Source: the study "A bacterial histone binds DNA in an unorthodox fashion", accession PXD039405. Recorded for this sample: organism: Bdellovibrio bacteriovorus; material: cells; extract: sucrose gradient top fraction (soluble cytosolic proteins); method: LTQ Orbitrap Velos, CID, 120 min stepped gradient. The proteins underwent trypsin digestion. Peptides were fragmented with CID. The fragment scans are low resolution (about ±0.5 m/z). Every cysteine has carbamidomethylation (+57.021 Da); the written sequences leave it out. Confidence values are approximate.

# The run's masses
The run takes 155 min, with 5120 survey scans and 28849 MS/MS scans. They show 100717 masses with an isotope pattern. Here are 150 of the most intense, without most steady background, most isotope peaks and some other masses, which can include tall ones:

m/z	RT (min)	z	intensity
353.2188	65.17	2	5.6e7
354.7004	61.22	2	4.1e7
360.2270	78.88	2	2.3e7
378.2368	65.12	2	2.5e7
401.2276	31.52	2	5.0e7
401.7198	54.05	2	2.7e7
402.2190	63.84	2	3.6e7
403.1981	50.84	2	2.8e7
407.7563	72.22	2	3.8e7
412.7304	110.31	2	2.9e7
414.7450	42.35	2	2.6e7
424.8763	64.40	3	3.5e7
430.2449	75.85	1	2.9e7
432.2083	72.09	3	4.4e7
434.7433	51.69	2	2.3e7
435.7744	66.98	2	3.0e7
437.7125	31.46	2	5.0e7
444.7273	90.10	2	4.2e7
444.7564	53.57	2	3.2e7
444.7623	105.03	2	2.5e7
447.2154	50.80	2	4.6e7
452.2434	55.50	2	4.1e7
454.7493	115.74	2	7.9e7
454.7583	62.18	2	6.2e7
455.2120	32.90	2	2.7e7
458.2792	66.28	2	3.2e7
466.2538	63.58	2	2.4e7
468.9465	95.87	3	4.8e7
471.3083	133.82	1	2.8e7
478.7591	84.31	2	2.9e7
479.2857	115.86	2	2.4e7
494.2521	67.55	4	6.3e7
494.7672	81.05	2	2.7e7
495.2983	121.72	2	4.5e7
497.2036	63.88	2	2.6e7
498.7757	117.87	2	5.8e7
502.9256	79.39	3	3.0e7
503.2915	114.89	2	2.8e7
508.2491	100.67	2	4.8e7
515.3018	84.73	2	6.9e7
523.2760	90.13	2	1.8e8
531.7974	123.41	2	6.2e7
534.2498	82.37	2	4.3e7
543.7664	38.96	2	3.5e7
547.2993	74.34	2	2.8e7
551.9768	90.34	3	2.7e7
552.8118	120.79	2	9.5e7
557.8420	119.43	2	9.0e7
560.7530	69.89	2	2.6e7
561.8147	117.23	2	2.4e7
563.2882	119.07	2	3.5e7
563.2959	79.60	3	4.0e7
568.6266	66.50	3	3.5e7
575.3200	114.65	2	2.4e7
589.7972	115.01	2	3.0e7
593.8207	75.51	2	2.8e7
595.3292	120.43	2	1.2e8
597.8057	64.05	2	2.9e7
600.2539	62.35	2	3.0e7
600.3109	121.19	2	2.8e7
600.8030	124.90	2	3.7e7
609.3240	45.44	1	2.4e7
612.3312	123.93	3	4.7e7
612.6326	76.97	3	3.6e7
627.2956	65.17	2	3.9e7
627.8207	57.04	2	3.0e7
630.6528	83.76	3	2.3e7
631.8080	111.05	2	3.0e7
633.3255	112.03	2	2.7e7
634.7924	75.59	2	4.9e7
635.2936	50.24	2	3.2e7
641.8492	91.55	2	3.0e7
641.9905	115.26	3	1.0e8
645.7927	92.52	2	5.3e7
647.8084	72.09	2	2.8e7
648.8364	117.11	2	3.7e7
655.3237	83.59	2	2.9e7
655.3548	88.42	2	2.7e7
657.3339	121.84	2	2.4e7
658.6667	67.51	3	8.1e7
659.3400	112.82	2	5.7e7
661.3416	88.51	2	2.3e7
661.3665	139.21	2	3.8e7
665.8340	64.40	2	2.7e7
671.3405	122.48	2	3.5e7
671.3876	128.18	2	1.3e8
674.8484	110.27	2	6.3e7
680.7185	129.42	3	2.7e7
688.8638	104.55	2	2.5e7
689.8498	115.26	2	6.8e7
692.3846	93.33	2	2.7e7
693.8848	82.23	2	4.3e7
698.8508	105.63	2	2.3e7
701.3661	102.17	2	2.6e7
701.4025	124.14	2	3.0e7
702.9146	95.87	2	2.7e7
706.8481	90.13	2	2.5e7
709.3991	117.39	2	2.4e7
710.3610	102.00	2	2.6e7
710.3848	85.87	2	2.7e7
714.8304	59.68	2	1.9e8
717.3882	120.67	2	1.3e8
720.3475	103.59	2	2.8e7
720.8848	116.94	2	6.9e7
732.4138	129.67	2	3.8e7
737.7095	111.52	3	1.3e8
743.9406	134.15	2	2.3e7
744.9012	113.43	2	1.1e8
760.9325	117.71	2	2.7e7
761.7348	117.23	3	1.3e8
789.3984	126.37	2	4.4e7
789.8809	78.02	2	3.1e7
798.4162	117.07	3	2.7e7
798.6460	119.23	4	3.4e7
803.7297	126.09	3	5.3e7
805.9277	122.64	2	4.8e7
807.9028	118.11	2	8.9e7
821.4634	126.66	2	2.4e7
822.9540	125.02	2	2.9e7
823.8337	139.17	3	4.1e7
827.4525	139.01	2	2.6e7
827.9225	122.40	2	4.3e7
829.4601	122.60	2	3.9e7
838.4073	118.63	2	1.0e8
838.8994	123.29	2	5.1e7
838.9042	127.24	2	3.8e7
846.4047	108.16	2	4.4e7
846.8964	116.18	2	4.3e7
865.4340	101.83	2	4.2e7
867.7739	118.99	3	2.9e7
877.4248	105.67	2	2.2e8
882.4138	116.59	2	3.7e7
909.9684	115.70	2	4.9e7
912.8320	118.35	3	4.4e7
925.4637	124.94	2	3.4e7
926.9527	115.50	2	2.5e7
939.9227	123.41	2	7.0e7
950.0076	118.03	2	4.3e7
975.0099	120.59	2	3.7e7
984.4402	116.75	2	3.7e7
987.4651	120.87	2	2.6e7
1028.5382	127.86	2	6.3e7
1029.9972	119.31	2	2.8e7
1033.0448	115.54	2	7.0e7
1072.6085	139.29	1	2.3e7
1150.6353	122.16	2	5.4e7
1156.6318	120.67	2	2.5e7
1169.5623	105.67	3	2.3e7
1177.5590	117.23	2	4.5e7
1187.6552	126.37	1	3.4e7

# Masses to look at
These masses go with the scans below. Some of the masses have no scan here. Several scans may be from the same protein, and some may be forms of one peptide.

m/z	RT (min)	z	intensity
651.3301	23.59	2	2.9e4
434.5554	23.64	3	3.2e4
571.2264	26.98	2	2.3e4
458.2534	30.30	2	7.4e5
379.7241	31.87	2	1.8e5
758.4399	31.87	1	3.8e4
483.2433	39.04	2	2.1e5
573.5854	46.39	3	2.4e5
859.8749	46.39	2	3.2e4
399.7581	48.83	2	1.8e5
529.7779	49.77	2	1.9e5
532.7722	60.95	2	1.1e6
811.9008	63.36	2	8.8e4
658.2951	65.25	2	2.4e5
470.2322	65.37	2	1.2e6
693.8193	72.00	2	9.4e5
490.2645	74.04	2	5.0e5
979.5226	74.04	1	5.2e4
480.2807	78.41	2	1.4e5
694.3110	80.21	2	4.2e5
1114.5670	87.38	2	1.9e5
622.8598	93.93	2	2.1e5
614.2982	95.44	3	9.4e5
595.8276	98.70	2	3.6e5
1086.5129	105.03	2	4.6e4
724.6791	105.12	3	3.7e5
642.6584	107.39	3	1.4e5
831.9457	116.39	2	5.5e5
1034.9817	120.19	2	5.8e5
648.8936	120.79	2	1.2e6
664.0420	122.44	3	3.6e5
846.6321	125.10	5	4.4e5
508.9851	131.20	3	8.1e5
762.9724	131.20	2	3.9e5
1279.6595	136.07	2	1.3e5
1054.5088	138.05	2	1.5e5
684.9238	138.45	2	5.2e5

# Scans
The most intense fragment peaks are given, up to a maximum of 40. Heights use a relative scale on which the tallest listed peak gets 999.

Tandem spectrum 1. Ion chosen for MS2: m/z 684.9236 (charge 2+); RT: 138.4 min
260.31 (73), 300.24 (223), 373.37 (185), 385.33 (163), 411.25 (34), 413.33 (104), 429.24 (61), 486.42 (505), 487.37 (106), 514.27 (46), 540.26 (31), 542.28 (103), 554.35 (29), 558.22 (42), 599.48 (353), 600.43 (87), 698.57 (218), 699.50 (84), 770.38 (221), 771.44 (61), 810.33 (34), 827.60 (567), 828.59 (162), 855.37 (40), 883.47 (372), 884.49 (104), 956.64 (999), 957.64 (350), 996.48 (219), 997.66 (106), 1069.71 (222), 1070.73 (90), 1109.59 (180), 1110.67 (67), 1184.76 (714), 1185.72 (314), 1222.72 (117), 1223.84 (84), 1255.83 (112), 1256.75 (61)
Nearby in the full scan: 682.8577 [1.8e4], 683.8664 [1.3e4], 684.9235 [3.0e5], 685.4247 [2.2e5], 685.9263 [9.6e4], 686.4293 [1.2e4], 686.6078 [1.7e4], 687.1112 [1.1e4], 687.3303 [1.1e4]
Likeliest peptide: IADIEEVLLLLK
Reliability: high, 99%
Annotation:
mz,ion
260.31,y2
373.37,y3
486.42,y4
599.48,y5
698.57,y6
827.60,y7
956.64,y8
1069.71,y9
1184.76,y10
1255.83,y11
300.24,b3
413.33,b4
542.28,b5
770.38,b7
883.47,b8
996.48,b9
1109.59,b10
1222.72,b11
385.33,a4
514.27,a5
487.37,y4 isotope
600.43,y5 isotope
699.50,y6 isotope
771.44,b7 isotope
828.59,y7 isotope
884.49,b8 isotope
957.64,y8 isotope
997.66,b9 isotope
1070.73,y9 isotope
1110.67,b10 isotope
1185.72,y10 isotope
1223.84,b11 isotope
1256.75,y11 isotope

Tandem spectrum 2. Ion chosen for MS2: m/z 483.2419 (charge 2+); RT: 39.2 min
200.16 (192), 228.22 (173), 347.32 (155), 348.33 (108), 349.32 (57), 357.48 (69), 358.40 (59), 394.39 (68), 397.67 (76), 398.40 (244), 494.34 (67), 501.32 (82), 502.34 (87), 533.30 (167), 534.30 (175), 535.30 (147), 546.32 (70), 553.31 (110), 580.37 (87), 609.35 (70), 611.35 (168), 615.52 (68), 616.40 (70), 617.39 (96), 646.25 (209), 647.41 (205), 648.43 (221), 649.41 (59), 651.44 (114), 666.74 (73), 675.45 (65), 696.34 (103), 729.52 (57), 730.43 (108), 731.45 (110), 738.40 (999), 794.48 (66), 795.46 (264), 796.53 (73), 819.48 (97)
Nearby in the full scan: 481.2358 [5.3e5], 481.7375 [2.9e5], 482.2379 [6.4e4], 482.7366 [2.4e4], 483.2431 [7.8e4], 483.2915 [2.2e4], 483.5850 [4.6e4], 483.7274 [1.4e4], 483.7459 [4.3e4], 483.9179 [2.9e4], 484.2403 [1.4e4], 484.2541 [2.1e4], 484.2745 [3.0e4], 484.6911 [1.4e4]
Likeliest peptide: no confident match

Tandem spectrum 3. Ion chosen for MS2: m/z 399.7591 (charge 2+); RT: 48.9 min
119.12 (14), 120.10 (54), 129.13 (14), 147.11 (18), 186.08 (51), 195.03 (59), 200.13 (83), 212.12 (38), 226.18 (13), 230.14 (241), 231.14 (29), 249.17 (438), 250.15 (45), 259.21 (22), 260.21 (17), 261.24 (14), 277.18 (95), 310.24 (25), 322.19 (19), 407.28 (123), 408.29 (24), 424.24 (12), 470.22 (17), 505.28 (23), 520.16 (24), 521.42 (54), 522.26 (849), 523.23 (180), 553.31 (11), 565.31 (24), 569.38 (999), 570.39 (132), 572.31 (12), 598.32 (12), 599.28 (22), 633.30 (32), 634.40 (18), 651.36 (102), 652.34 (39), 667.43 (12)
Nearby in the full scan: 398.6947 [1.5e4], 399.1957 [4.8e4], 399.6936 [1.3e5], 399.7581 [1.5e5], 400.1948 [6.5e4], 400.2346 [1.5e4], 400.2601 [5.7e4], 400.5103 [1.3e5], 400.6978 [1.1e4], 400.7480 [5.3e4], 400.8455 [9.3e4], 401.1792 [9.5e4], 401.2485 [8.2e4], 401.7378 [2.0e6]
Likeliest peptide: TQPIVIK
Reliability: medium, 75%
Annotation:
mz,ion
569.38,y5
230.14,b2
212.12,b2-H2O
310.24,b3-NH3
521.42,b5-H2O
522.26,b5-NH3
523.23,b5-NH3 isotope
570.39,y5 isotope

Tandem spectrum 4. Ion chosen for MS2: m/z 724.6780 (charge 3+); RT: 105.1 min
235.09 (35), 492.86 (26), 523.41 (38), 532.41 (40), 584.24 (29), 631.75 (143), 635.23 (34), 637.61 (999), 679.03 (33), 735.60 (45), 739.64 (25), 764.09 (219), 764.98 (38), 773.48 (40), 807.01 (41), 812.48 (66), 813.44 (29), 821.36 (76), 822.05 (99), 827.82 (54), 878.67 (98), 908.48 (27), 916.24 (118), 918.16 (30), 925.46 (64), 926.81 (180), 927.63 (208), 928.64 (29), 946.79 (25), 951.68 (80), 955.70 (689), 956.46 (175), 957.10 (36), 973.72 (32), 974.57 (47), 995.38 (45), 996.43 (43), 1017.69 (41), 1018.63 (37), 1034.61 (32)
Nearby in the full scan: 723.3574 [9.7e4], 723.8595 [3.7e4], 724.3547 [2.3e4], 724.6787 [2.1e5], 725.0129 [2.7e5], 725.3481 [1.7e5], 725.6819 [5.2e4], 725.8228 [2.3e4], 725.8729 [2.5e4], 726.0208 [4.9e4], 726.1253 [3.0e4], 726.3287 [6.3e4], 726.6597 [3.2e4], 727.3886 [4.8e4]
Likeliest peptide: DFGPNDGISSSAVIEVEHNGK
Reliability: high, 99%
Annotation:
mz,ion
584.24,y5
925.46,y8
635.23,y12++
679.03,y13++
735.60,y14++
764.09,y15++
821.36,y16++
878.67,y17++
926.81,y18++
955.70,y19++
637.61,y19+++
908.48,y8-NH3
235.09,a2
631.75,y19-H2O+++ or y19-NH3+++

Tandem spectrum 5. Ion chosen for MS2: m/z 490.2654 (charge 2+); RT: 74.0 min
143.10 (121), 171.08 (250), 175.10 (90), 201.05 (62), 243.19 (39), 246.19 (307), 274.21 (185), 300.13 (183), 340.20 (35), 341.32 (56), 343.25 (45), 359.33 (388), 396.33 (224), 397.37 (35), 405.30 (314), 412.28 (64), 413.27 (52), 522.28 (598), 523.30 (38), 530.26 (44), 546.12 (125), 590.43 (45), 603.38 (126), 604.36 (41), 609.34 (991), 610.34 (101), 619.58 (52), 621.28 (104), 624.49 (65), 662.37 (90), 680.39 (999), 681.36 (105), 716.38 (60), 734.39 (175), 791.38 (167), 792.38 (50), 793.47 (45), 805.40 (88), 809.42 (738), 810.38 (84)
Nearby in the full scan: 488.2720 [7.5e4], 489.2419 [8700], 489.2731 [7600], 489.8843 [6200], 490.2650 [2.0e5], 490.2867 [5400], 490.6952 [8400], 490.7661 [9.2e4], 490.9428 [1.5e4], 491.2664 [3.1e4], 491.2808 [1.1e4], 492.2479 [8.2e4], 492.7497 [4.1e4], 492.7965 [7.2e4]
Likeliest peptide: GLEASYLAR
Reliability: high, 99%
Annotation:
mz,ion
175.10,y1
246.19,y2
359.33,y3
522.28,y4
609.34,y5
680.39,y6
809.42,y7
405.30,y7++
171.08,b2
300.13,b3
621.28,b6
734.39,b7
805.40,b8
341.32,y3-H2O
662.37,y6-H2O
791.38,y7-H2O
396.33,y7-H2O++
603.38,b6-H2O
716.38,b7-H2O
143.10,a2
343.25,a4
523.30,y4 isotope
604.36,b6-H2O isotope
610.34,y5 isotope
681.36,y6 isotope
810.38,y7 isotope

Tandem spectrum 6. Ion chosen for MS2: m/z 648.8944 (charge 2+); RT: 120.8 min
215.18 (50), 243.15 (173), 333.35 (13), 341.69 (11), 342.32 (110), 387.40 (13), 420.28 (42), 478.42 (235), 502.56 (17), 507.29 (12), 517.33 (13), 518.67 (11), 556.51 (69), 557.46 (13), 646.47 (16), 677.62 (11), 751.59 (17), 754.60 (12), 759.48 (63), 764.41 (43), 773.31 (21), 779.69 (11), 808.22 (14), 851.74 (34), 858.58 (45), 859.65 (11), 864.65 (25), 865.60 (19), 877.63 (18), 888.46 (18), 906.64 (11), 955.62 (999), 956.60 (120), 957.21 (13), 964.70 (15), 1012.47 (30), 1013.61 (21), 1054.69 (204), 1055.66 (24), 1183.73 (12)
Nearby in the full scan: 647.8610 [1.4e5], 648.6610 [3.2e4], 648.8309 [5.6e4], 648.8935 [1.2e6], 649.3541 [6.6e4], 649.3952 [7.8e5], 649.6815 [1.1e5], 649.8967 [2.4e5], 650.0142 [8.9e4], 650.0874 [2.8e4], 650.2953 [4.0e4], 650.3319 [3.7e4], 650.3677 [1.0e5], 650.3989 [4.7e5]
Likeliest peptide: IEVPVLIISGEK
Reliability: high, 99%
Annotation:
mz,ion
420.28,y4
759.48,y7
858.58,y8
955.62,y9
478.42,y9++
1054.69,y10
243.15,b2
342.32,b3
764.41,b7
877.63,b8
964.70,b9
215.18,a2
956.60,y9 isotope
1055.66,y10 isotope

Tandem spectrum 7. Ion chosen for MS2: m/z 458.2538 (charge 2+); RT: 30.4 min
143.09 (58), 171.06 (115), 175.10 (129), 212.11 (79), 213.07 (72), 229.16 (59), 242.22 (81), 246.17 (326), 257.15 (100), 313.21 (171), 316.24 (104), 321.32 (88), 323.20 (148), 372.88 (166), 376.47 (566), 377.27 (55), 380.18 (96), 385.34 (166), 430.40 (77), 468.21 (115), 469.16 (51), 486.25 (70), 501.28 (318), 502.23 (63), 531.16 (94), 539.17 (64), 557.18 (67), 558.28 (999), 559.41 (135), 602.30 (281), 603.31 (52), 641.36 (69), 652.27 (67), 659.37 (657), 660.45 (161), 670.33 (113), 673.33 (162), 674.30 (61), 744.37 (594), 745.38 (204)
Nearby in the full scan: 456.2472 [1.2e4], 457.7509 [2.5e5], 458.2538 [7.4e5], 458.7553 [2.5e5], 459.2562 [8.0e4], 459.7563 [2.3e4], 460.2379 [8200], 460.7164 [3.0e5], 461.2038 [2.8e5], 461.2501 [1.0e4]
Likeliest peptide: AGQTGAAIAR
Reliability: high, 99%
Annotation:
mz,ion
175.10,y1
246.17,y2
430.40,y4
501.28,y5
558.28,y6
659.37,y7
257.15,b3
486.25,b6
557.18,b7
670.33,b8
641.36,y7-H2O
321.32,y7-H2O++
385.34,y8-H2O++
468.21,b6-H2O
539.17,b7-H2O
652.27,b8-H2O
502.23,y5 isotope
559.41,y6 isotope
660.45,y7 isotope

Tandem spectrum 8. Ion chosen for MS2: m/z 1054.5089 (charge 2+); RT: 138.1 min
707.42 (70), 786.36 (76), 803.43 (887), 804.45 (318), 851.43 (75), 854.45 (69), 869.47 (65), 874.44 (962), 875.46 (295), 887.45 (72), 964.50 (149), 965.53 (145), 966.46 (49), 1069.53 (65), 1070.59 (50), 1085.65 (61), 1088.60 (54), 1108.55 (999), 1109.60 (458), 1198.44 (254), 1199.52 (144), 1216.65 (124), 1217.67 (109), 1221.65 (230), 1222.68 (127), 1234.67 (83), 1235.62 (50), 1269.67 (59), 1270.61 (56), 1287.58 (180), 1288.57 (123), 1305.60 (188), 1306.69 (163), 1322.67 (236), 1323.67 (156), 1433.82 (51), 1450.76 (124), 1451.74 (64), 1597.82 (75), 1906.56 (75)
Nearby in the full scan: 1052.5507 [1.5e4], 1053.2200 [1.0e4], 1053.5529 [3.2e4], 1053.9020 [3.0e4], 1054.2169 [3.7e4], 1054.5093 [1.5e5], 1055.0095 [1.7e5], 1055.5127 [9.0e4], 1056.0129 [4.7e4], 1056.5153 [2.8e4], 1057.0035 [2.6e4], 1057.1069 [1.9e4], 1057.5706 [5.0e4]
Likeliest peptide: SFEFFQTLSFAPEEMLGK
Reliability: fairly high, 90%
Annotation:
mz,ion
803.43,y7
874.44,y8
1108.55,y10
1221.65,y11
1322.67,y12
1450.76,y13
1597.82,y14
887.45,b7
1234.67,b10
1305.60,b11
1433.82,y13-NH3
869.47,b7-H2O
1069.53,b9-H2O
1216.65,b10-H2O
1287.58,b11-H2O
804.45,y7 isotope
875.46,y8 isotope
1109.60,y10 isotope
1217.67,b10-H2O isotope
1222.68,y11 isotope
1235.62,b10 isotope
1306.69,b11 isotope
1323.67,y12 isotope
1451.74,y13 isotope

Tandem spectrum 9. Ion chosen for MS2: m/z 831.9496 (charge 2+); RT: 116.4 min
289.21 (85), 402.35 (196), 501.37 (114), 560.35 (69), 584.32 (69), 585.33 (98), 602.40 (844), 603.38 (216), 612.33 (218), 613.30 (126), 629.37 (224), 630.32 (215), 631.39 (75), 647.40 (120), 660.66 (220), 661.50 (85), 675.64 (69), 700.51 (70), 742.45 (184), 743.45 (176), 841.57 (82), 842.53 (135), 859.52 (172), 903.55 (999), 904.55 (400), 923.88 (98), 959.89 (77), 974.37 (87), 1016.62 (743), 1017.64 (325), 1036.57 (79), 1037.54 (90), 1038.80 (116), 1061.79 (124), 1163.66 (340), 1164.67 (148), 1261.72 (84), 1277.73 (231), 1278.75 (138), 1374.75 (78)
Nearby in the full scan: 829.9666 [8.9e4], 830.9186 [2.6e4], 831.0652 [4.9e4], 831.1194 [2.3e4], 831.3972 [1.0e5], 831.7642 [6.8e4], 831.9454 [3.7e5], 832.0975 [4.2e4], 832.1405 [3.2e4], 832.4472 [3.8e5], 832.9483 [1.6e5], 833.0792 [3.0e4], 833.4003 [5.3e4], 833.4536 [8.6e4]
Likeliest peptide: SLGQNFLVSDTVINR
Reliability: high, 99%
Annotation:
mz,ion
289.21,y2
402.35,y3
501.37,y4
602.40,y5
903.55,y8
1016.62,y9
1163.66,y10
1277.73,y11
647.40,b6
859.52,b8
1261.72,b12
1374.75,b13
584.32,y5-H2O
585.33,y5-NH3
700.51,y6-NH3
629.37,b6-H2O
742.45,b7-H2O
841.57,b8-H2O
842.53,b8-NH3
603.38,y5 isotope
904.55,y8 isotope
1017.64,y9 isotope
1164.67,y10 isotope
1278.75,y11 isotope

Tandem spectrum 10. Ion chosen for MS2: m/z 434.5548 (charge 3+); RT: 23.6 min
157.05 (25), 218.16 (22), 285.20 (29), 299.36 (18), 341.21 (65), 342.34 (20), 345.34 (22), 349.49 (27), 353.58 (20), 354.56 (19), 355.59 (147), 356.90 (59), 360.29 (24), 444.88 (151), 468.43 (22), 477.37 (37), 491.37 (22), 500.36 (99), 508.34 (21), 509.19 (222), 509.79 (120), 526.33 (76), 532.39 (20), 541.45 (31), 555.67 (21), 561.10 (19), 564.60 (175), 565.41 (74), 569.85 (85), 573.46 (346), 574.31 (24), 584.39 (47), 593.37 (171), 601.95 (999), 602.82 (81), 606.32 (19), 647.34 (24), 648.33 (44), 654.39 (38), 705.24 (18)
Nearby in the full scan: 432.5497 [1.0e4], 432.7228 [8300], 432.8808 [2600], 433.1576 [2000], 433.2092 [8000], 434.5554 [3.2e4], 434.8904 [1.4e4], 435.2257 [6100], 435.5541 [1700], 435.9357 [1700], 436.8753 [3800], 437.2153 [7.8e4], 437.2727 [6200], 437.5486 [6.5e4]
Likeliest peptide: VGQESM(ox)GAGKPPK
Reliability: high, 99%
Annotation:
mz,ion
341.21,y3
526.33,y5
654.39,y7
444.88,y9++
509.19,y10++
573.46,y11++
601.95,y12++
157.05,b2
285.20,b3
648.33,b6
705.24,b7
508.34,y5-H2O
500.36,y10-H2O++

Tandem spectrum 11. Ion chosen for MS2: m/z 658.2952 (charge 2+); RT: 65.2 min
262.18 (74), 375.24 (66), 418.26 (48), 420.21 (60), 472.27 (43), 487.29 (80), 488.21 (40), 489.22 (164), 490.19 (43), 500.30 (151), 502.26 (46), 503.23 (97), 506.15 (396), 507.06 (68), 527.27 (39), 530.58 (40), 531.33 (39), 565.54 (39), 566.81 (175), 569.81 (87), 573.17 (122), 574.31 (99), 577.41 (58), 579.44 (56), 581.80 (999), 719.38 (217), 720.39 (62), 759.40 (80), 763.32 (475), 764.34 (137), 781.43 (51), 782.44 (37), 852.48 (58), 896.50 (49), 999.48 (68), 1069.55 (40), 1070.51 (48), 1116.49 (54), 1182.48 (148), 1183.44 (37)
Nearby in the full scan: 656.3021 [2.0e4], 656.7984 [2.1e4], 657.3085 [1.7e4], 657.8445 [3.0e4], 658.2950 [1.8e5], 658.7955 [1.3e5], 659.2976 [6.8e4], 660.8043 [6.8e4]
Likeliest peptide: no confident match

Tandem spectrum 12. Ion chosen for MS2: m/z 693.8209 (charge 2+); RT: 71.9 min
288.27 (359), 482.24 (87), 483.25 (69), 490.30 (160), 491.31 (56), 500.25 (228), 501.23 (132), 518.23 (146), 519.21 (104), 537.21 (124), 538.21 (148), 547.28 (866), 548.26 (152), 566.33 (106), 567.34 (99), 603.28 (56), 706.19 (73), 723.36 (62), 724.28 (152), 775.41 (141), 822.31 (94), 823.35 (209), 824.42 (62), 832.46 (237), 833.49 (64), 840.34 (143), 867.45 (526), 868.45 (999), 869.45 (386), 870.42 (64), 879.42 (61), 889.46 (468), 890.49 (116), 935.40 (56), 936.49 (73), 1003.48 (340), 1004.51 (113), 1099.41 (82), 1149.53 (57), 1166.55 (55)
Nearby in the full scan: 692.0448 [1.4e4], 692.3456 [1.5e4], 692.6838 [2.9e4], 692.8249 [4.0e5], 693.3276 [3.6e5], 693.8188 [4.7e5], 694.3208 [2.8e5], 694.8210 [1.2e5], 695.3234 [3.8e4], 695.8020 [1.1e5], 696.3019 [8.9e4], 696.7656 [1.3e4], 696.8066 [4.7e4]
Likeliest peptide: GYYNGGEVGSDIR
Reliability: high, 99%
Annotation:
mz,ion
288.27,y2
490.30,y4
547.28,y5
775.41,y7
832.46,y8
889.46,y9
1003.48,y10
1166.55,y11
840.34,b8
1099.41,b11
1149.53,y11-NH3
537.21,b5-H2O
538.21,b5-NH3
723.36,b7-H2O
724.28,b7-NH3
822.31,b8-H2O
823.35,b8-NH3
879.42,b9-H2O
491.31,y4 isotope
548.26,y5 isotope
824.42,b8-NH3 isotope
833.49,y8 isotope
890.49,y9 isotope
1004.51,y10 isotope

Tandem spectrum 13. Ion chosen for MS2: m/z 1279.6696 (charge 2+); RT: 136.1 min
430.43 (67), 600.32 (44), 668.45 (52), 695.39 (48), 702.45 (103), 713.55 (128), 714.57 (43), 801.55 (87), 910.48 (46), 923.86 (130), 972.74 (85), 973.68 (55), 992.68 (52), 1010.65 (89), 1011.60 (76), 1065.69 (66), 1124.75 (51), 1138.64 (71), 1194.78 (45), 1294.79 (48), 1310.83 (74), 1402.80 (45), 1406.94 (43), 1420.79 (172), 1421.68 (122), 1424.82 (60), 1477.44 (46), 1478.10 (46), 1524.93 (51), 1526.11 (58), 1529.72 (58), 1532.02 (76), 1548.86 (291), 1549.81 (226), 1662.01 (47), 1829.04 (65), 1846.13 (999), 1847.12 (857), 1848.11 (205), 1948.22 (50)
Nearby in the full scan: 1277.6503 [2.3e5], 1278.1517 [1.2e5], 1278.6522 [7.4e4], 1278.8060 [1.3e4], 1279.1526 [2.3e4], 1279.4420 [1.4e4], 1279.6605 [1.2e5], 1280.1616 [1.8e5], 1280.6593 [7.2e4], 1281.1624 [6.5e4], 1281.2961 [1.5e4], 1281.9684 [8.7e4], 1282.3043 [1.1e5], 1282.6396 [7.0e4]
Likeliest peptide: EIIEEVPSIQFTEEIVNGTPWK
Reliability: fairly high, 90%
Annotation:
mz,ion
430.43,y3
702.45,y6
801.55,y7
1420.79,y12
1548.86,y13
1662.01,y14
1846.13,y16
923.86,y16++
713.55,b6
1010.65,b9
1138.64,b10
1402.80,y12-H2O
695.39,b6-H2O
992.68,b9-H2O
714.57,b6 isotope
1421.68,y12 isotope
1549.81,y13 isotope
1847.12,y16 isotope

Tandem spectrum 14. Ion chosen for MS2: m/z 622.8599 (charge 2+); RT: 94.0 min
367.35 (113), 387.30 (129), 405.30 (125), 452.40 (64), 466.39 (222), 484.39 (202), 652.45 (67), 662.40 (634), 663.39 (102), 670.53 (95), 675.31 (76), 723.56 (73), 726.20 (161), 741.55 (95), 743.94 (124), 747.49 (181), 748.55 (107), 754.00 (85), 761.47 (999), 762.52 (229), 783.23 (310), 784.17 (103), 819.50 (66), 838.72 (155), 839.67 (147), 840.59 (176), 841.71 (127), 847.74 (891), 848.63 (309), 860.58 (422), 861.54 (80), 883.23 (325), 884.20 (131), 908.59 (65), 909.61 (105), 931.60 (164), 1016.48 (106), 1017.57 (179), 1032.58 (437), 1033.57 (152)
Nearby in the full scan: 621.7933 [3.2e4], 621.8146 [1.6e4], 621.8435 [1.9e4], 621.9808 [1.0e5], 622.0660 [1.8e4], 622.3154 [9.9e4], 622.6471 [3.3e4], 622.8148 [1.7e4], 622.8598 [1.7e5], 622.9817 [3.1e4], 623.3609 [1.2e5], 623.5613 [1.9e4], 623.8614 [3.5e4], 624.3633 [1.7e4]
Likeliest peptide: VLTAVVSAVEEK
Reliability: high, 99%
Annotation:
mz,ion
405.30,y3
662.40,y6
761.47,y7
860.58,y8
931.60,y9
1032.58,y10
484.39,b5
670.53,b7
741.55,b8
840.59,b9
387.30,y3-H2O
367.35,b4-H2O
466.39,b5-H2O
652.45,b7-H2O
723.56,b8-H2O
663.39,y6 isotope
762.52,y7 isotope
861.54,y8 isotope
1033.57,y10 isotope

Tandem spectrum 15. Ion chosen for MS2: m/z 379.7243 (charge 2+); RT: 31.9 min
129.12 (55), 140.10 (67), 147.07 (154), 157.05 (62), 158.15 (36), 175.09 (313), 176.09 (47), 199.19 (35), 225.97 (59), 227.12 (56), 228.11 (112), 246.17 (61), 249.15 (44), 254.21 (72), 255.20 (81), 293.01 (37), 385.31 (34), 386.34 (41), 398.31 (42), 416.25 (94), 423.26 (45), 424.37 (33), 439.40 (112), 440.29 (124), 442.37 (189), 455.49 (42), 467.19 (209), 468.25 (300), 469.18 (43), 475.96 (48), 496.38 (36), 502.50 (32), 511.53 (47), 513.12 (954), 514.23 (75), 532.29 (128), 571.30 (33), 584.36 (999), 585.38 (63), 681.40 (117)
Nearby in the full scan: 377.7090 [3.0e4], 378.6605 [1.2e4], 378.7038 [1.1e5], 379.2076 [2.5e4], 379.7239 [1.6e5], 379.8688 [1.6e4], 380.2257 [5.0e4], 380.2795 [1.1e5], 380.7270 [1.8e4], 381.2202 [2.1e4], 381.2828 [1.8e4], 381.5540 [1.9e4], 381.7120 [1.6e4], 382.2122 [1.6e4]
Likeliest peptide: SSAAVPVK
Reliability: high, 99%
Annotation:
mz,ion
442.37,y4
584.36,y6
175.09,b2
416.25,b5
513.12,b6
129.12,y1-H2O
157.05,b2-H2O
147.07,y1 or a2
228.11,b3-H2O or y2-H2O
514.23,b6 isotope
585.38,y6 isotope

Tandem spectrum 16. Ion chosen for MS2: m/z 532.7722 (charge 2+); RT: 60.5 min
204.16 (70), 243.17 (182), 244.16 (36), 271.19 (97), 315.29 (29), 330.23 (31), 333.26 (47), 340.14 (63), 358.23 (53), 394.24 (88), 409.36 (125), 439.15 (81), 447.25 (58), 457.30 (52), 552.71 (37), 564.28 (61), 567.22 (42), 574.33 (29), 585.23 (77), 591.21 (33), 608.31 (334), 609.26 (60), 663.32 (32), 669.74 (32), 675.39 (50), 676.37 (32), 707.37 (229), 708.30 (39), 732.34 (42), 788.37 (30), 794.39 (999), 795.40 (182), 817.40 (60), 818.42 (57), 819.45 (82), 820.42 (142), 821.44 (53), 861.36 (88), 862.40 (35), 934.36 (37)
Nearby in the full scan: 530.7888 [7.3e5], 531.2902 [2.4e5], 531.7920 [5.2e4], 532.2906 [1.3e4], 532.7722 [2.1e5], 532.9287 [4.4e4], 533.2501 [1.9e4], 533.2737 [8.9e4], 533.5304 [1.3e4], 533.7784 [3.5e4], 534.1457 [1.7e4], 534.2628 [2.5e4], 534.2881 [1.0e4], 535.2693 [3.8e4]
Likeliest peptide: GGGVSVQFEGK
Reliability: high, 99%
Annotation:
mz,ion
204.16,y2
333.26,y3
608.31,y5
707.37,y6
794.39,y7
447.25,y8++
271.19,b4
358.23,b5
457.30,b6
585.23,b7
732.34,b8
861.36,b9
591.21,y5-NH3
340.14,b5-H2O
439.15,b6-H2O
567.22,b7-H2O
243.17,a4
330.23,a5
609.26,y5 isotope
708.30,y6 isotope
795.40,y7 isotope
862.40,b9 isotope

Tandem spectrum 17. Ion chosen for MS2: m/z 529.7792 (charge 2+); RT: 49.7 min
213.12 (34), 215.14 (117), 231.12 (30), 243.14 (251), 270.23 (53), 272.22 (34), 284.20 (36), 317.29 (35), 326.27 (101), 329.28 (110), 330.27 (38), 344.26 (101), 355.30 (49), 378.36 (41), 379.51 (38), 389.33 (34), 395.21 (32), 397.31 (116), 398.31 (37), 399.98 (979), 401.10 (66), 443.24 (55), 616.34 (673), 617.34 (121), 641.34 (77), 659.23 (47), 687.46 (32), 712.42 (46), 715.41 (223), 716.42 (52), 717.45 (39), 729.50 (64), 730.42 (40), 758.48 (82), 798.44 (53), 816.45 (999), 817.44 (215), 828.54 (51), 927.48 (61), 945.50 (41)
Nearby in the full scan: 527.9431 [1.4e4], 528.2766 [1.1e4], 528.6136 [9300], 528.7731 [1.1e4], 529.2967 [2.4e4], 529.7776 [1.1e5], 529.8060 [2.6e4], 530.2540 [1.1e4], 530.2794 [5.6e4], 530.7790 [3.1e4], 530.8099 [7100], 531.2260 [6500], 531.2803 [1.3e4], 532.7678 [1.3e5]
Likeliest peptide: IETVTDAGPR
Reliability: high, 99%
Annotation:
mz,ion
272.22,y2
329.28,y3
616.34,y6
715.41,y7
816.45,y8
945.50,y9
243.14,b2
344.26,b3
443.24,b4
659.23,b6
730.42,b7
798.44,y8-H2O
399.98,y8-H2O++
927.48,y9-H2O
326.27,b3-H2O
641.34,b6-H2O
712.42,b7-H2O
215.14,a2
617.34,y6 isotope
716.42,y7 isotope
817.44,y8 isotope

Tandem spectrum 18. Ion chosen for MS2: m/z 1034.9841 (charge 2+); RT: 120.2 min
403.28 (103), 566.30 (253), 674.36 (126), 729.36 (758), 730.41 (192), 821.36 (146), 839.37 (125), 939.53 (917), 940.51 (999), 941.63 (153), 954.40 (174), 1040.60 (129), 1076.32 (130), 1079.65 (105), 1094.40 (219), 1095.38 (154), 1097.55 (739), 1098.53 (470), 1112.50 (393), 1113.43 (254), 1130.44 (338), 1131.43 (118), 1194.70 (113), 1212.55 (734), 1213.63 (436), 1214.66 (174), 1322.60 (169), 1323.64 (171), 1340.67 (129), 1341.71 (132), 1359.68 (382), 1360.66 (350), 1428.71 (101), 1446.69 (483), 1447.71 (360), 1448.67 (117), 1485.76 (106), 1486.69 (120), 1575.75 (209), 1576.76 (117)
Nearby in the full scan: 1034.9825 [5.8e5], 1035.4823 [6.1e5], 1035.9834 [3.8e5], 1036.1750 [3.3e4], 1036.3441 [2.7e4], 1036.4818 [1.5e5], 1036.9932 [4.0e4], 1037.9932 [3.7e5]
Likeliest peptide: TTGSFESFDGTPIYYEVR
Reliability: high, 98%
Annotation:
mz,ion
403.28,y3
566.30,y4
729.36,y5
939.53,y7
1040.60,y8
1097.55,y9
1212.55,y10
1359.68,y11
1446.69,y12
1575.75,y13
1130.44,b11
1340.67,b13
1079.65,y9-H2O
1341.71,y11-H2O
1428.71,y12-H2O
839.37,b8-H2O
954.40,b9-H2O
1112.50,b11-H2O
1322.60,b13-H2O
730.41,y5 isotope
1098.53,y9 isotope
1113.43,b11-H2O isotope
1131.43,b11 isotope
1213.63,y10 isotope
1360.66,y11 isotope
1447.71,y12 isotope
1576.76,y13 isotope

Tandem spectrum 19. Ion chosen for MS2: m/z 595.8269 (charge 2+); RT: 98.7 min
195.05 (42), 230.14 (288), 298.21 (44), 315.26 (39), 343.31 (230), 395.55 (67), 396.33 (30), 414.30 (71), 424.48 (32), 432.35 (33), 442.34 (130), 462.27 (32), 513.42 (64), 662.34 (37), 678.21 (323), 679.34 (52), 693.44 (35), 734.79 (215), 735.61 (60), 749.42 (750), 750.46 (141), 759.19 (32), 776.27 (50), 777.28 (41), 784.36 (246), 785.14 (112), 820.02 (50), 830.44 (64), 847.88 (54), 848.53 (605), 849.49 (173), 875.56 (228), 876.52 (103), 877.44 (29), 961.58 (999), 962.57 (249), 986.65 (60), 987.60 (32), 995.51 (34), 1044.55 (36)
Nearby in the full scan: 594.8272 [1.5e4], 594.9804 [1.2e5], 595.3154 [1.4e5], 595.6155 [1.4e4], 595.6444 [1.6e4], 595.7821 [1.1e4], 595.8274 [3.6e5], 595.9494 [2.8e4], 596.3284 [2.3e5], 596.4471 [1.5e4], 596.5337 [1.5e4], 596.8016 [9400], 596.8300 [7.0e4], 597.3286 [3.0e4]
Likeliest peptide: TQLVADMTALK
Reliability: high, 99%
Annotation:
mz,ion
432.35,y4
678.21,y6
749.42,y7
848.53,y8
961.58,y9
230.14,b2
343.31,b3
442.34,b4
513.42,b5
1044.55,b10
830.44,y8-H2O
315.26,a3
679.34,y6 isotope
750.46,y7 isotope
849.49,y8 isotope
962.57,y9 isotope

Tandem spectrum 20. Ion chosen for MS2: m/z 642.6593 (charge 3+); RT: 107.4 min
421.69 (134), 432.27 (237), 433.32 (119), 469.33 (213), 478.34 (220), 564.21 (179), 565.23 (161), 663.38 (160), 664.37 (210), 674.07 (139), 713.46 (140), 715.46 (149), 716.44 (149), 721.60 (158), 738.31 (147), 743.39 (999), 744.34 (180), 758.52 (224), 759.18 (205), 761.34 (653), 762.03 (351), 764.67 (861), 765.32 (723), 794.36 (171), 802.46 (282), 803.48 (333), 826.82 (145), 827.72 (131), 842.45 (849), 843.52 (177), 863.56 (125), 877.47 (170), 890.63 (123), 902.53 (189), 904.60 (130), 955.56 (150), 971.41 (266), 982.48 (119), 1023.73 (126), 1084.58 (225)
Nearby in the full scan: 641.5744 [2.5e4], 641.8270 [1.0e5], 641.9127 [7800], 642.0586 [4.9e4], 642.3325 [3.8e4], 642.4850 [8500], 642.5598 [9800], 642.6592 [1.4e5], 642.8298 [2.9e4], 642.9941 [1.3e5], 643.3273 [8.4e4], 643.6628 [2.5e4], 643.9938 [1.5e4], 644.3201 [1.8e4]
Likeliest peptide: ATVDRGLELEVYNDGFK
Reliability: high, 99%
Annotation:
mz,ion
743.39,y6
842.45,y7
971.41,y8
877.47,y15++
713.46,b7
955.56,b9
478.34,b9++
674.07,b12++
890.63,b16++
469.33,b9-H2O++
421.69,b8++ or y7++
1084.58,y9 or b10
744.34,y6 isotope
843.52,y7 isotope

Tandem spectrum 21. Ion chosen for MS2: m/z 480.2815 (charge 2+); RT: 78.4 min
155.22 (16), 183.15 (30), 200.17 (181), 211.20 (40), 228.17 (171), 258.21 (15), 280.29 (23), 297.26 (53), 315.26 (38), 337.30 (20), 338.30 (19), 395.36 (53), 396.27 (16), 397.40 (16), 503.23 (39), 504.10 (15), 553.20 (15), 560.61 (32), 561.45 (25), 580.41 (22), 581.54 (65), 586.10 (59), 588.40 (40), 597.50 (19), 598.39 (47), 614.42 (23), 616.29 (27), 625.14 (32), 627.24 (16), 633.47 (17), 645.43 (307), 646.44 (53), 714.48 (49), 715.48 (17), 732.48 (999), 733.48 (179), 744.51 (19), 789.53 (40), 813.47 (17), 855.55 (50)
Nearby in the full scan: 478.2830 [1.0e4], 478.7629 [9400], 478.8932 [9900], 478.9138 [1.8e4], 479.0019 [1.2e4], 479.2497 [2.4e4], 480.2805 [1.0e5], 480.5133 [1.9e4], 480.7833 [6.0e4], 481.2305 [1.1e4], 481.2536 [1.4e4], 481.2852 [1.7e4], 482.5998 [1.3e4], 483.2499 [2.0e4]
Likeliest peptide: NLSGLLSQK
Reliability: high, 99%
Annotation:
mz,ion
588.40,y5
645.43,y6
732.48,y7
228.17,b2
315.26,b3
598.39,b6
813.47,b8
714.48,y7-H2O
211.20,b2-NH3
297.26,b3-H2O
580.41,b6-H2O
200.17,a2
646.44,y6 isotope
733.48,y7 isotope

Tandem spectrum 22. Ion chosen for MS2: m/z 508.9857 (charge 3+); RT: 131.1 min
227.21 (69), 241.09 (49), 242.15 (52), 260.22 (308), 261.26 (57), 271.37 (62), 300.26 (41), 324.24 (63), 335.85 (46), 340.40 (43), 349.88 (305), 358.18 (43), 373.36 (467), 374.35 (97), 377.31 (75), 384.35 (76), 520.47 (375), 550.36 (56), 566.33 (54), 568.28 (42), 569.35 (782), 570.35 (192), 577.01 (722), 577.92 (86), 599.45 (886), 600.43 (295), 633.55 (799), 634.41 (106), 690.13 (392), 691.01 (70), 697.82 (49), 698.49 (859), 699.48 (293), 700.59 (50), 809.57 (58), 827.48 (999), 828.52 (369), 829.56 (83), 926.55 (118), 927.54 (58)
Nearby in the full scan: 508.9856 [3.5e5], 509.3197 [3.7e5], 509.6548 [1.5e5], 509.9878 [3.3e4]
Against scan 1, this peptide measures about 156.10 Da heavier. The peaks in common include scan 1's y2, y3, y5 and y6. Shifted by that mass: that scan's b4 to 569.35 (b5 here), b7 to 926.55 (b8 here).
Likeliest peptide: RIADIEEVLLLLK
Reliability: high, 99%
Annotation:
mz,ion
260.22,y2
373.36,y3
599.45,y5
300.26,y5++
698.49,y6
569.35,b5
926.55,b8
520.47,b9++
577.01,b10++
633.55,b11++
690.13,b12++
324.24,b3-NH3
349.88,b6++ or y6++
827.48,b7 or y7
374.35,y3 isotope
570.35,b5 isotope
600.43,y5 isotope
699.48,y6 isotope
927.54,b8 isotope

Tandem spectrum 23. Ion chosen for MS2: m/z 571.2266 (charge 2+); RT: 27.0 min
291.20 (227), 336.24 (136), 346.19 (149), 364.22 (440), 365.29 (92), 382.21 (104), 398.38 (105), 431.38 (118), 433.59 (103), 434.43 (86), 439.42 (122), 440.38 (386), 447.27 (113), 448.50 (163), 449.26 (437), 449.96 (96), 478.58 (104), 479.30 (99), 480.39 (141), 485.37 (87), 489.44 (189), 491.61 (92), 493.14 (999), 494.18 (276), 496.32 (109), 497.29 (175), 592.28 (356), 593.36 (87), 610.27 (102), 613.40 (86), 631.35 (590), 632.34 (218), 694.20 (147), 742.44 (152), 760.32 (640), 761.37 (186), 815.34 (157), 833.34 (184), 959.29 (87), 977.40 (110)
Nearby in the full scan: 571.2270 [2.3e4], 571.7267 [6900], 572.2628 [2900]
Likeliest peptide: unidentified

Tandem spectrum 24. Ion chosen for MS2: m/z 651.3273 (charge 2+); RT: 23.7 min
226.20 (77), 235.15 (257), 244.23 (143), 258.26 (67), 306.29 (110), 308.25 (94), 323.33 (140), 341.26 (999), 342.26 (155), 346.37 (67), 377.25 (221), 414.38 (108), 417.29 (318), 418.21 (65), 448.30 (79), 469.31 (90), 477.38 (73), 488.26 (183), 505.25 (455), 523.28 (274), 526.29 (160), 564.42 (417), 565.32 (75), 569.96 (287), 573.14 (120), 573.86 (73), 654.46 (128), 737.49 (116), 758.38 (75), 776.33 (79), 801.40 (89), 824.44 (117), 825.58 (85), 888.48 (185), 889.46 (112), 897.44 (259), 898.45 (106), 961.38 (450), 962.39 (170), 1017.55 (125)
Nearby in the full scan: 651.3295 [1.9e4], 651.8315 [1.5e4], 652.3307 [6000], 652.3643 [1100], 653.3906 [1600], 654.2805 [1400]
The same neutral mass as scan 10, at another charge and at about the same time. Shared peaks include that scan's y3, y5 and y7.
Likeliest peptide: VGQESM(ox)GAGKPPK
Reliability: high, 99%
Annotation:
mz,ion
244.23,y2
341.26,y3
469.31,y4
526.29,y5
654.46,y7
801.40,y8
888.48,y9
1017.55,y10
414.38,b4
776.33,b8
961.38,b10
226.20,y2-H2O
323.33,y3-H2O
564.42,y11-H2O++
758.38,b8-H2O
889.46,y9 isotope
962.39,b10 isotope

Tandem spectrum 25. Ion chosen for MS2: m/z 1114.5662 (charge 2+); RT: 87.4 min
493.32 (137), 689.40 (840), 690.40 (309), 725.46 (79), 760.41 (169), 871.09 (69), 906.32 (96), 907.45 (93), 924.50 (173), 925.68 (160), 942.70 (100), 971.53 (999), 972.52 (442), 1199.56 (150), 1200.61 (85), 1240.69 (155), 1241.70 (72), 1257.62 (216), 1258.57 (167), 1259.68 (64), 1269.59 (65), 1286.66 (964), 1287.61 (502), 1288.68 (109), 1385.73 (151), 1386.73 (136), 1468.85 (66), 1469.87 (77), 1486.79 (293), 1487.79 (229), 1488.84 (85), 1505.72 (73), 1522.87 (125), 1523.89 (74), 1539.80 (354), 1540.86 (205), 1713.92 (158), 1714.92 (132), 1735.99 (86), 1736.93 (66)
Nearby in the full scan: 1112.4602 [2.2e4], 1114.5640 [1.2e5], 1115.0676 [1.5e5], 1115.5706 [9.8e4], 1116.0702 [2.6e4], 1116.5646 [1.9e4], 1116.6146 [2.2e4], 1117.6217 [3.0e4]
Likeliest peptide: TTQAINLTVSNNPNAPVGSSSR
Reliability: fairly high, 90%
Annotation:
mz,ion
493.32,y5
689.40,y7
760.41,y8
971.53,y10
1199.56,y12
1286.66,y13
1385.73,y14
1486.79,y15
1713.92,y17
942.70,b9
1257.62,b12
1539.80,b15
1735.99,b17
1269.59,y13-NH3
1469.87,y15-NH3
725.46,b7-NH3
924.50,b9-H2O
1240.69,b12-NH3
1522.87,b15-NH3
690.40,y7 isotope
972.52,y10 isotope
1200.61,y12 isotope
1241.70,b12-NH3 isotope
1258.57,b12 isotope
1287.61,y13 isotope
1386.73,y14 isotope
1487.79,y15 isotope
1523.89,b15-NH3 isotope
1540.86,b15 isotope
1714.92,y17 isotope
1736.93,b17 isotope

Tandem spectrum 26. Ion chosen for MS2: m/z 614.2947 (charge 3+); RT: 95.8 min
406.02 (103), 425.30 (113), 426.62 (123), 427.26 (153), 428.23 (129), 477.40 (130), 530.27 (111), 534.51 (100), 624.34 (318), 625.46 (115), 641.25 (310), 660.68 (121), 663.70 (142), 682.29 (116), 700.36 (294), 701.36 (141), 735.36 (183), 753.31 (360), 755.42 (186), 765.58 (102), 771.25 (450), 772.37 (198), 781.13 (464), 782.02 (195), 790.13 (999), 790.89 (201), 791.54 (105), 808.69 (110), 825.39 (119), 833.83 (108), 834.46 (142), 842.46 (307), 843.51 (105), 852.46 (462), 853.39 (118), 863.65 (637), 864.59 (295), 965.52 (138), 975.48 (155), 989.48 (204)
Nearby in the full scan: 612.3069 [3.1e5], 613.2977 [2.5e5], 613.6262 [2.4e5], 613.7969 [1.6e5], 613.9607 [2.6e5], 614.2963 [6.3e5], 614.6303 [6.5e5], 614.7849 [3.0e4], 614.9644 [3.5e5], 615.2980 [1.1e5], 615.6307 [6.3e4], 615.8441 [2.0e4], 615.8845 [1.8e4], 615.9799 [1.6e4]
Likeliest peptide: HSDNVEAVFSMAQIHR
Reliability: high, 99%
Annotation:
mz,ion
425.30,y3
624.34,y5
755.42,y6
842.46,y7
989.48,y8
682.29,b6
753.31,b7
426.62,b8++
765.58,b14++
833.83,b15++
735.36,b7-H2O
852.46,y15++ or b8
625.46,y5 isotope
843.51,y7 isotope

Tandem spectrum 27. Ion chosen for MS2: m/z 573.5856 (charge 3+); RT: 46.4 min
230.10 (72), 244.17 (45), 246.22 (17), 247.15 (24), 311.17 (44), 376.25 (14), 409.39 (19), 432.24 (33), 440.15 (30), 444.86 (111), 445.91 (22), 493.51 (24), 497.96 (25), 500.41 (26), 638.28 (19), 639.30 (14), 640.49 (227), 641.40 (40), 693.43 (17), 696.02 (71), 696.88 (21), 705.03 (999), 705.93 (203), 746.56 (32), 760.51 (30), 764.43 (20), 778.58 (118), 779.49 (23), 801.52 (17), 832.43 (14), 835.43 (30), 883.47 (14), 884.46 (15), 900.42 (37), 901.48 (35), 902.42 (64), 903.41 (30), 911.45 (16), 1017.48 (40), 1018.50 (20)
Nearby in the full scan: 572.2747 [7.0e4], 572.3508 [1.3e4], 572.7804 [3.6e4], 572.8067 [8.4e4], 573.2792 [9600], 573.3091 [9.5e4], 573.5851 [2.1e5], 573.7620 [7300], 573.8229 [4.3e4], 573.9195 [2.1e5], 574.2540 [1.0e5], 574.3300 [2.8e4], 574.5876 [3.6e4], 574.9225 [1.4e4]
Likeliest peptide: YM(ox)EYVEAGGRDQER
Reliability: high, 99%
Annotation:
mz,ion
432.24,y3
760.51,y6
444.86,y8++
1017.48,y9
640.49,y11++
705.03,y12++
778.58,y13++
311.17,b2
440.15,b3
902.42,b7
696.02,y12-H2O++
903.41,b7 isotope
1018.50,y9 isotope

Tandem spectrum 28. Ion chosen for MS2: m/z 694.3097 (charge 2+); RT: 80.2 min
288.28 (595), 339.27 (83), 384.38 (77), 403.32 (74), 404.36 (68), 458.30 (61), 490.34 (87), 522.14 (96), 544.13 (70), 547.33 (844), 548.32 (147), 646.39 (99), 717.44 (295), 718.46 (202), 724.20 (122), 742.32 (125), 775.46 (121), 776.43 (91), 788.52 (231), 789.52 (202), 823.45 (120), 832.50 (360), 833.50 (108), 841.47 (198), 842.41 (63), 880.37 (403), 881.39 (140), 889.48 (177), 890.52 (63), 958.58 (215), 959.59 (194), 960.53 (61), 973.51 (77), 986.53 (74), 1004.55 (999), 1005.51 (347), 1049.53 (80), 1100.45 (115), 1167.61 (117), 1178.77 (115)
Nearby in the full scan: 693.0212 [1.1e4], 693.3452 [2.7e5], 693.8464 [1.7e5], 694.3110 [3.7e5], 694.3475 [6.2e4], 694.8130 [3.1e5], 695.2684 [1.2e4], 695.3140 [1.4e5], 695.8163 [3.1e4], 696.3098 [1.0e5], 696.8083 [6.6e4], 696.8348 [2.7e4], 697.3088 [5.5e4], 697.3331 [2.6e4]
Relative to scan 12, the neutral mass is about 0.98 Da heavier. Shared peaks include scan 12's y2, y4, y5, y7, y8 and y9.
Likeliest peptide: GYYN(deam)GGEVGSDIR
Reliability: high, 98%
Annotation:
mz,ion
288.28,y2
403.32,y3
490.34,y4
547.33,y5
646.39,y6
775.46,y7
832.50,y8
889.48,y9
1004.55,y10
1167.61,y11
384.38,b3
742.32,b7
841.47,b8
1100.45,b11
986.53,y10-H2O
823.45,b8-H2O
880.37,b9-H2O
548.32,y5 isotope
833.50,y8 isotope
842.41,b8 isotope
890.52,y9 isotope
1005.51,y10 isotope

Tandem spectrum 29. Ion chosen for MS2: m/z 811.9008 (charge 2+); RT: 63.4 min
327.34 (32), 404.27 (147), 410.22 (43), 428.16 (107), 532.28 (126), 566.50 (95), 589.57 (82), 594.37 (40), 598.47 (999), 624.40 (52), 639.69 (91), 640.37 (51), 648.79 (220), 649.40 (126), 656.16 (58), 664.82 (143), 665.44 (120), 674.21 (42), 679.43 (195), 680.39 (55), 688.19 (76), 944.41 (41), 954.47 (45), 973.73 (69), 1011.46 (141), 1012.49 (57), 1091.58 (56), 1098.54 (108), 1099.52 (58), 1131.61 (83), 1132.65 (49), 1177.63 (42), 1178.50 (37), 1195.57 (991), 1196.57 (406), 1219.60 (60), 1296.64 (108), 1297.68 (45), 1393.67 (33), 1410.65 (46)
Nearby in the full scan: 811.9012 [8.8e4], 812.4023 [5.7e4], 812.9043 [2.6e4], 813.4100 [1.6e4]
Likeliest peptide: LVNTPSGM(ox)QFQTQR
Reliability: high, 99%
Annotation:
mz,ion
404.27,y3
532.28,y4
679.43,y5
954.47,y7
1011.46,y8
1098.54,y9
1195.57,y10
598.47,y10++
1296.64,y11
648.79,y11++
1410.65,y12
327.34,b3
428.16,b4
944.41,b9
1091.58,b10
1219.60,b11
1177.63,y10-H2O
589.57,y10-H2O++
1393.67,y12-NH3
410.22,b4-H2O
594.37,b6-H2O
680.39,y5 isotope
1012.49,y8 isotope
1099.52,y9 isotope
1196.57,y10 isotope
1297.68,y11 isotope

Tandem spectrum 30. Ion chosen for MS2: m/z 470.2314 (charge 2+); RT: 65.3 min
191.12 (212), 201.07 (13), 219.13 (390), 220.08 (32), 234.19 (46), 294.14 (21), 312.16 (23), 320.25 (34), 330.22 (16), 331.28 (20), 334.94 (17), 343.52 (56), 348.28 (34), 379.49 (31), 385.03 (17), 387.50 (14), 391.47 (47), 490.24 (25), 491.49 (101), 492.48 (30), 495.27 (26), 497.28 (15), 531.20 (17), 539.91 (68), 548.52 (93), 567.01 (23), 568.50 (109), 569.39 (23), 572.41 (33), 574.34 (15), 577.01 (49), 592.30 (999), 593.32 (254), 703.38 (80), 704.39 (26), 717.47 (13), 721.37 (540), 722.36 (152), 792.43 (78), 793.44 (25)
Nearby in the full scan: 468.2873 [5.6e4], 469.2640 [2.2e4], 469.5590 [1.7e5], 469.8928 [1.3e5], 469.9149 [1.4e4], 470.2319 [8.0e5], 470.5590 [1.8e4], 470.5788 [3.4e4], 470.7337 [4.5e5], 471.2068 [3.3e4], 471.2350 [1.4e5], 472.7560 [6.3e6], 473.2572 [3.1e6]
Likeliest peptide: FAEPFNSK
Reliability: high, 99%
Annotation:
mz,ion
234.19,y2
495.27,y4
592.30,y5
721.37,y6
792.43,y7
219.13,b2
703.38,y6-H2O
191.12,a2
320.25,a3
593.32,y5 isotope
722.36,y6 isotope

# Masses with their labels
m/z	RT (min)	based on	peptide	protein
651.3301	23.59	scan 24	VGQESM(ox)GAGKPPK	batD
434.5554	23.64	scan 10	VGQESM(ox)GAGKPPK	batD
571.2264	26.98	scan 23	unknown	-
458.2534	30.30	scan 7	AGQTGAAIAR	agmU
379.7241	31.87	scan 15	SSAAVPVK	batD
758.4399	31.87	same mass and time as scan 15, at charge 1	SSAAVPVK	batD
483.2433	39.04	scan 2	unknown	-
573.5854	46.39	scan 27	YM(ox)EYVEAGGRDQER	agmU
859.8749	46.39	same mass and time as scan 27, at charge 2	YM(ox)EYVEAGGRDQER	agmU
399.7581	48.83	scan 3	TQPIVIK (uncertain)	batD, if the peptide is right
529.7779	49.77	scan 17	IETVTDAGPR	rsmA
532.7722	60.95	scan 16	GGGVSVQFEGK	Transcription elongation factor GreA/GreB C-terminal domain-containing protein (Q6MHB9)
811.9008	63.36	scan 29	LVNTPSGM(ox)QFQTQR	batD
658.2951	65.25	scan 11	unknown	-
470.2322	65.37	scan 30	FAEPFNSK	agmU
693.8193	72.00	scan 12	GYYNGGEVGSDIR	agmU
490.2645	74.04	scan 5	GLEASYLAR	Transcription elongation factor GreA/GreB C-terminal domain-containing protein (Q6MHB9)
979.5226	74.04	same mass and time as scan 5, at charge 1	GLEASYLAR	Transcription elongation factor GreA/GreB C-terminal domain-containing protein (Q6MHB9)
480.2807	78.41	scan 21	NLSGLLSQK	rsmA
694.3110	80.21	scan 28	GYYN(deam)GGEVGSDIR	agmU
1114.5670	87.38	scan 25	TTQAINLTVSNNPNAPVGSSSR	batD
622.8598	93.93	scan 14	VLTAVVSAVEEK	batD
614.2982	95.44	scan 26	HSDNVEAVFSMAQIHR	agmU
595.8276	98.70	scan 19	TQLVADMTALK	Transcription elongation factor GreA/GreB C-terminal domain-containing protein (Q6MHB9)
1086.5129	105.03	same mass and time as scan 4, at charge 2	DFGPNDGISSSAVIEVEHNGK	Transcription elongation factor GreA/GreB C-terminal domain-containing protein (Q6MHB9)
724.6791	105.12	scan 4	DFGPNDGISSSAVIEVEHNGK	Transcription elongation factor GreA/GreB C-terminal domain-containing protein (Q6MHB9)
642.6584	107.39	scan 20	ATVDRGLELEVYNDGFK	agmU
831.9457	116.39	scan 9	SLGQNFLVSDTVINR	rsmA
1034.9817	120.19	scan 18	TTGSFESFDGTPIYYEVR	pcbD
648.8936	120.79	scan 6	IEVPVLIISGEK	pcbD
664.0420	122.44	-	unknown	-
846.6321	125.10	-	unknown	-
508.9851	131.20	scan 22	RIADIEEVLLLLK	Transcription elongation factor GreA/GreB C-terminal domain-containing protein (Q6MHB9)
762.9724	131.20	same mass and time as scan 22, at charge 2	RIADIEEVLLLLK	Transcription elongation factor GreA/GreB C-terminal domain-containing protein (Q6MHB9)
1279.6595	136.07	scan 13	EIIEEVPSIQFTEEIVNGTPWK	batD
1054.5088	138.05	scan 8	SFEFFQTLSFAPEEMLGK	batD
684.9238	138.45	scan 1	IADIEEVLLLLK	Transcription elongation factor GreA/GreB C-terminal domain-containing protein (Q6MHB9)

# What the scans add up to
- Scans 1, 4, 5, 16, 19 and 22: 6 peptides of Transcription elongation factor GreA/GreB C-terminal domain-containing protein (Bd3631, Q6MHB9). These scans cover residues 12-22, 47-55, 60-72, 78-98 and 108-118 of its 159 residues.
- Scans 6 and 18: 2 peptides of Hydrolase, alpha/beta fold family (pcbD, Q6MRP5). These scans cover residues 7-24 and 228-239 of its 294 residues.
- Scans 7, 12, 20, 26, 27, 28 and 30: 6 peptides of Adventurous gliding motility protein U (agmU, Q6MPL7). These scans cover residues 818-833, 835-858, 1004-1011, 1018-1034 and 1047-1059 of its 1066 residues.
- Scans 8, 10, 13, 14, 15, 24, 25 and 29: 7 peptides of Protein BatD (batD, Q6MJI6). These scans cover residues 82-95, 134-146, 264-285, 332-339, 456-477, 615-632 and 649-660 of its 660 residues. Scan 3 may belong here too.
- Scans 9, 17 and 21: 3 peptides of Ribosomal RNA small subunit methyltransferase A (rsmA, Q6MQ47). These scans cover residues 22-36, 171-180 and 226-234 of its 274 residues.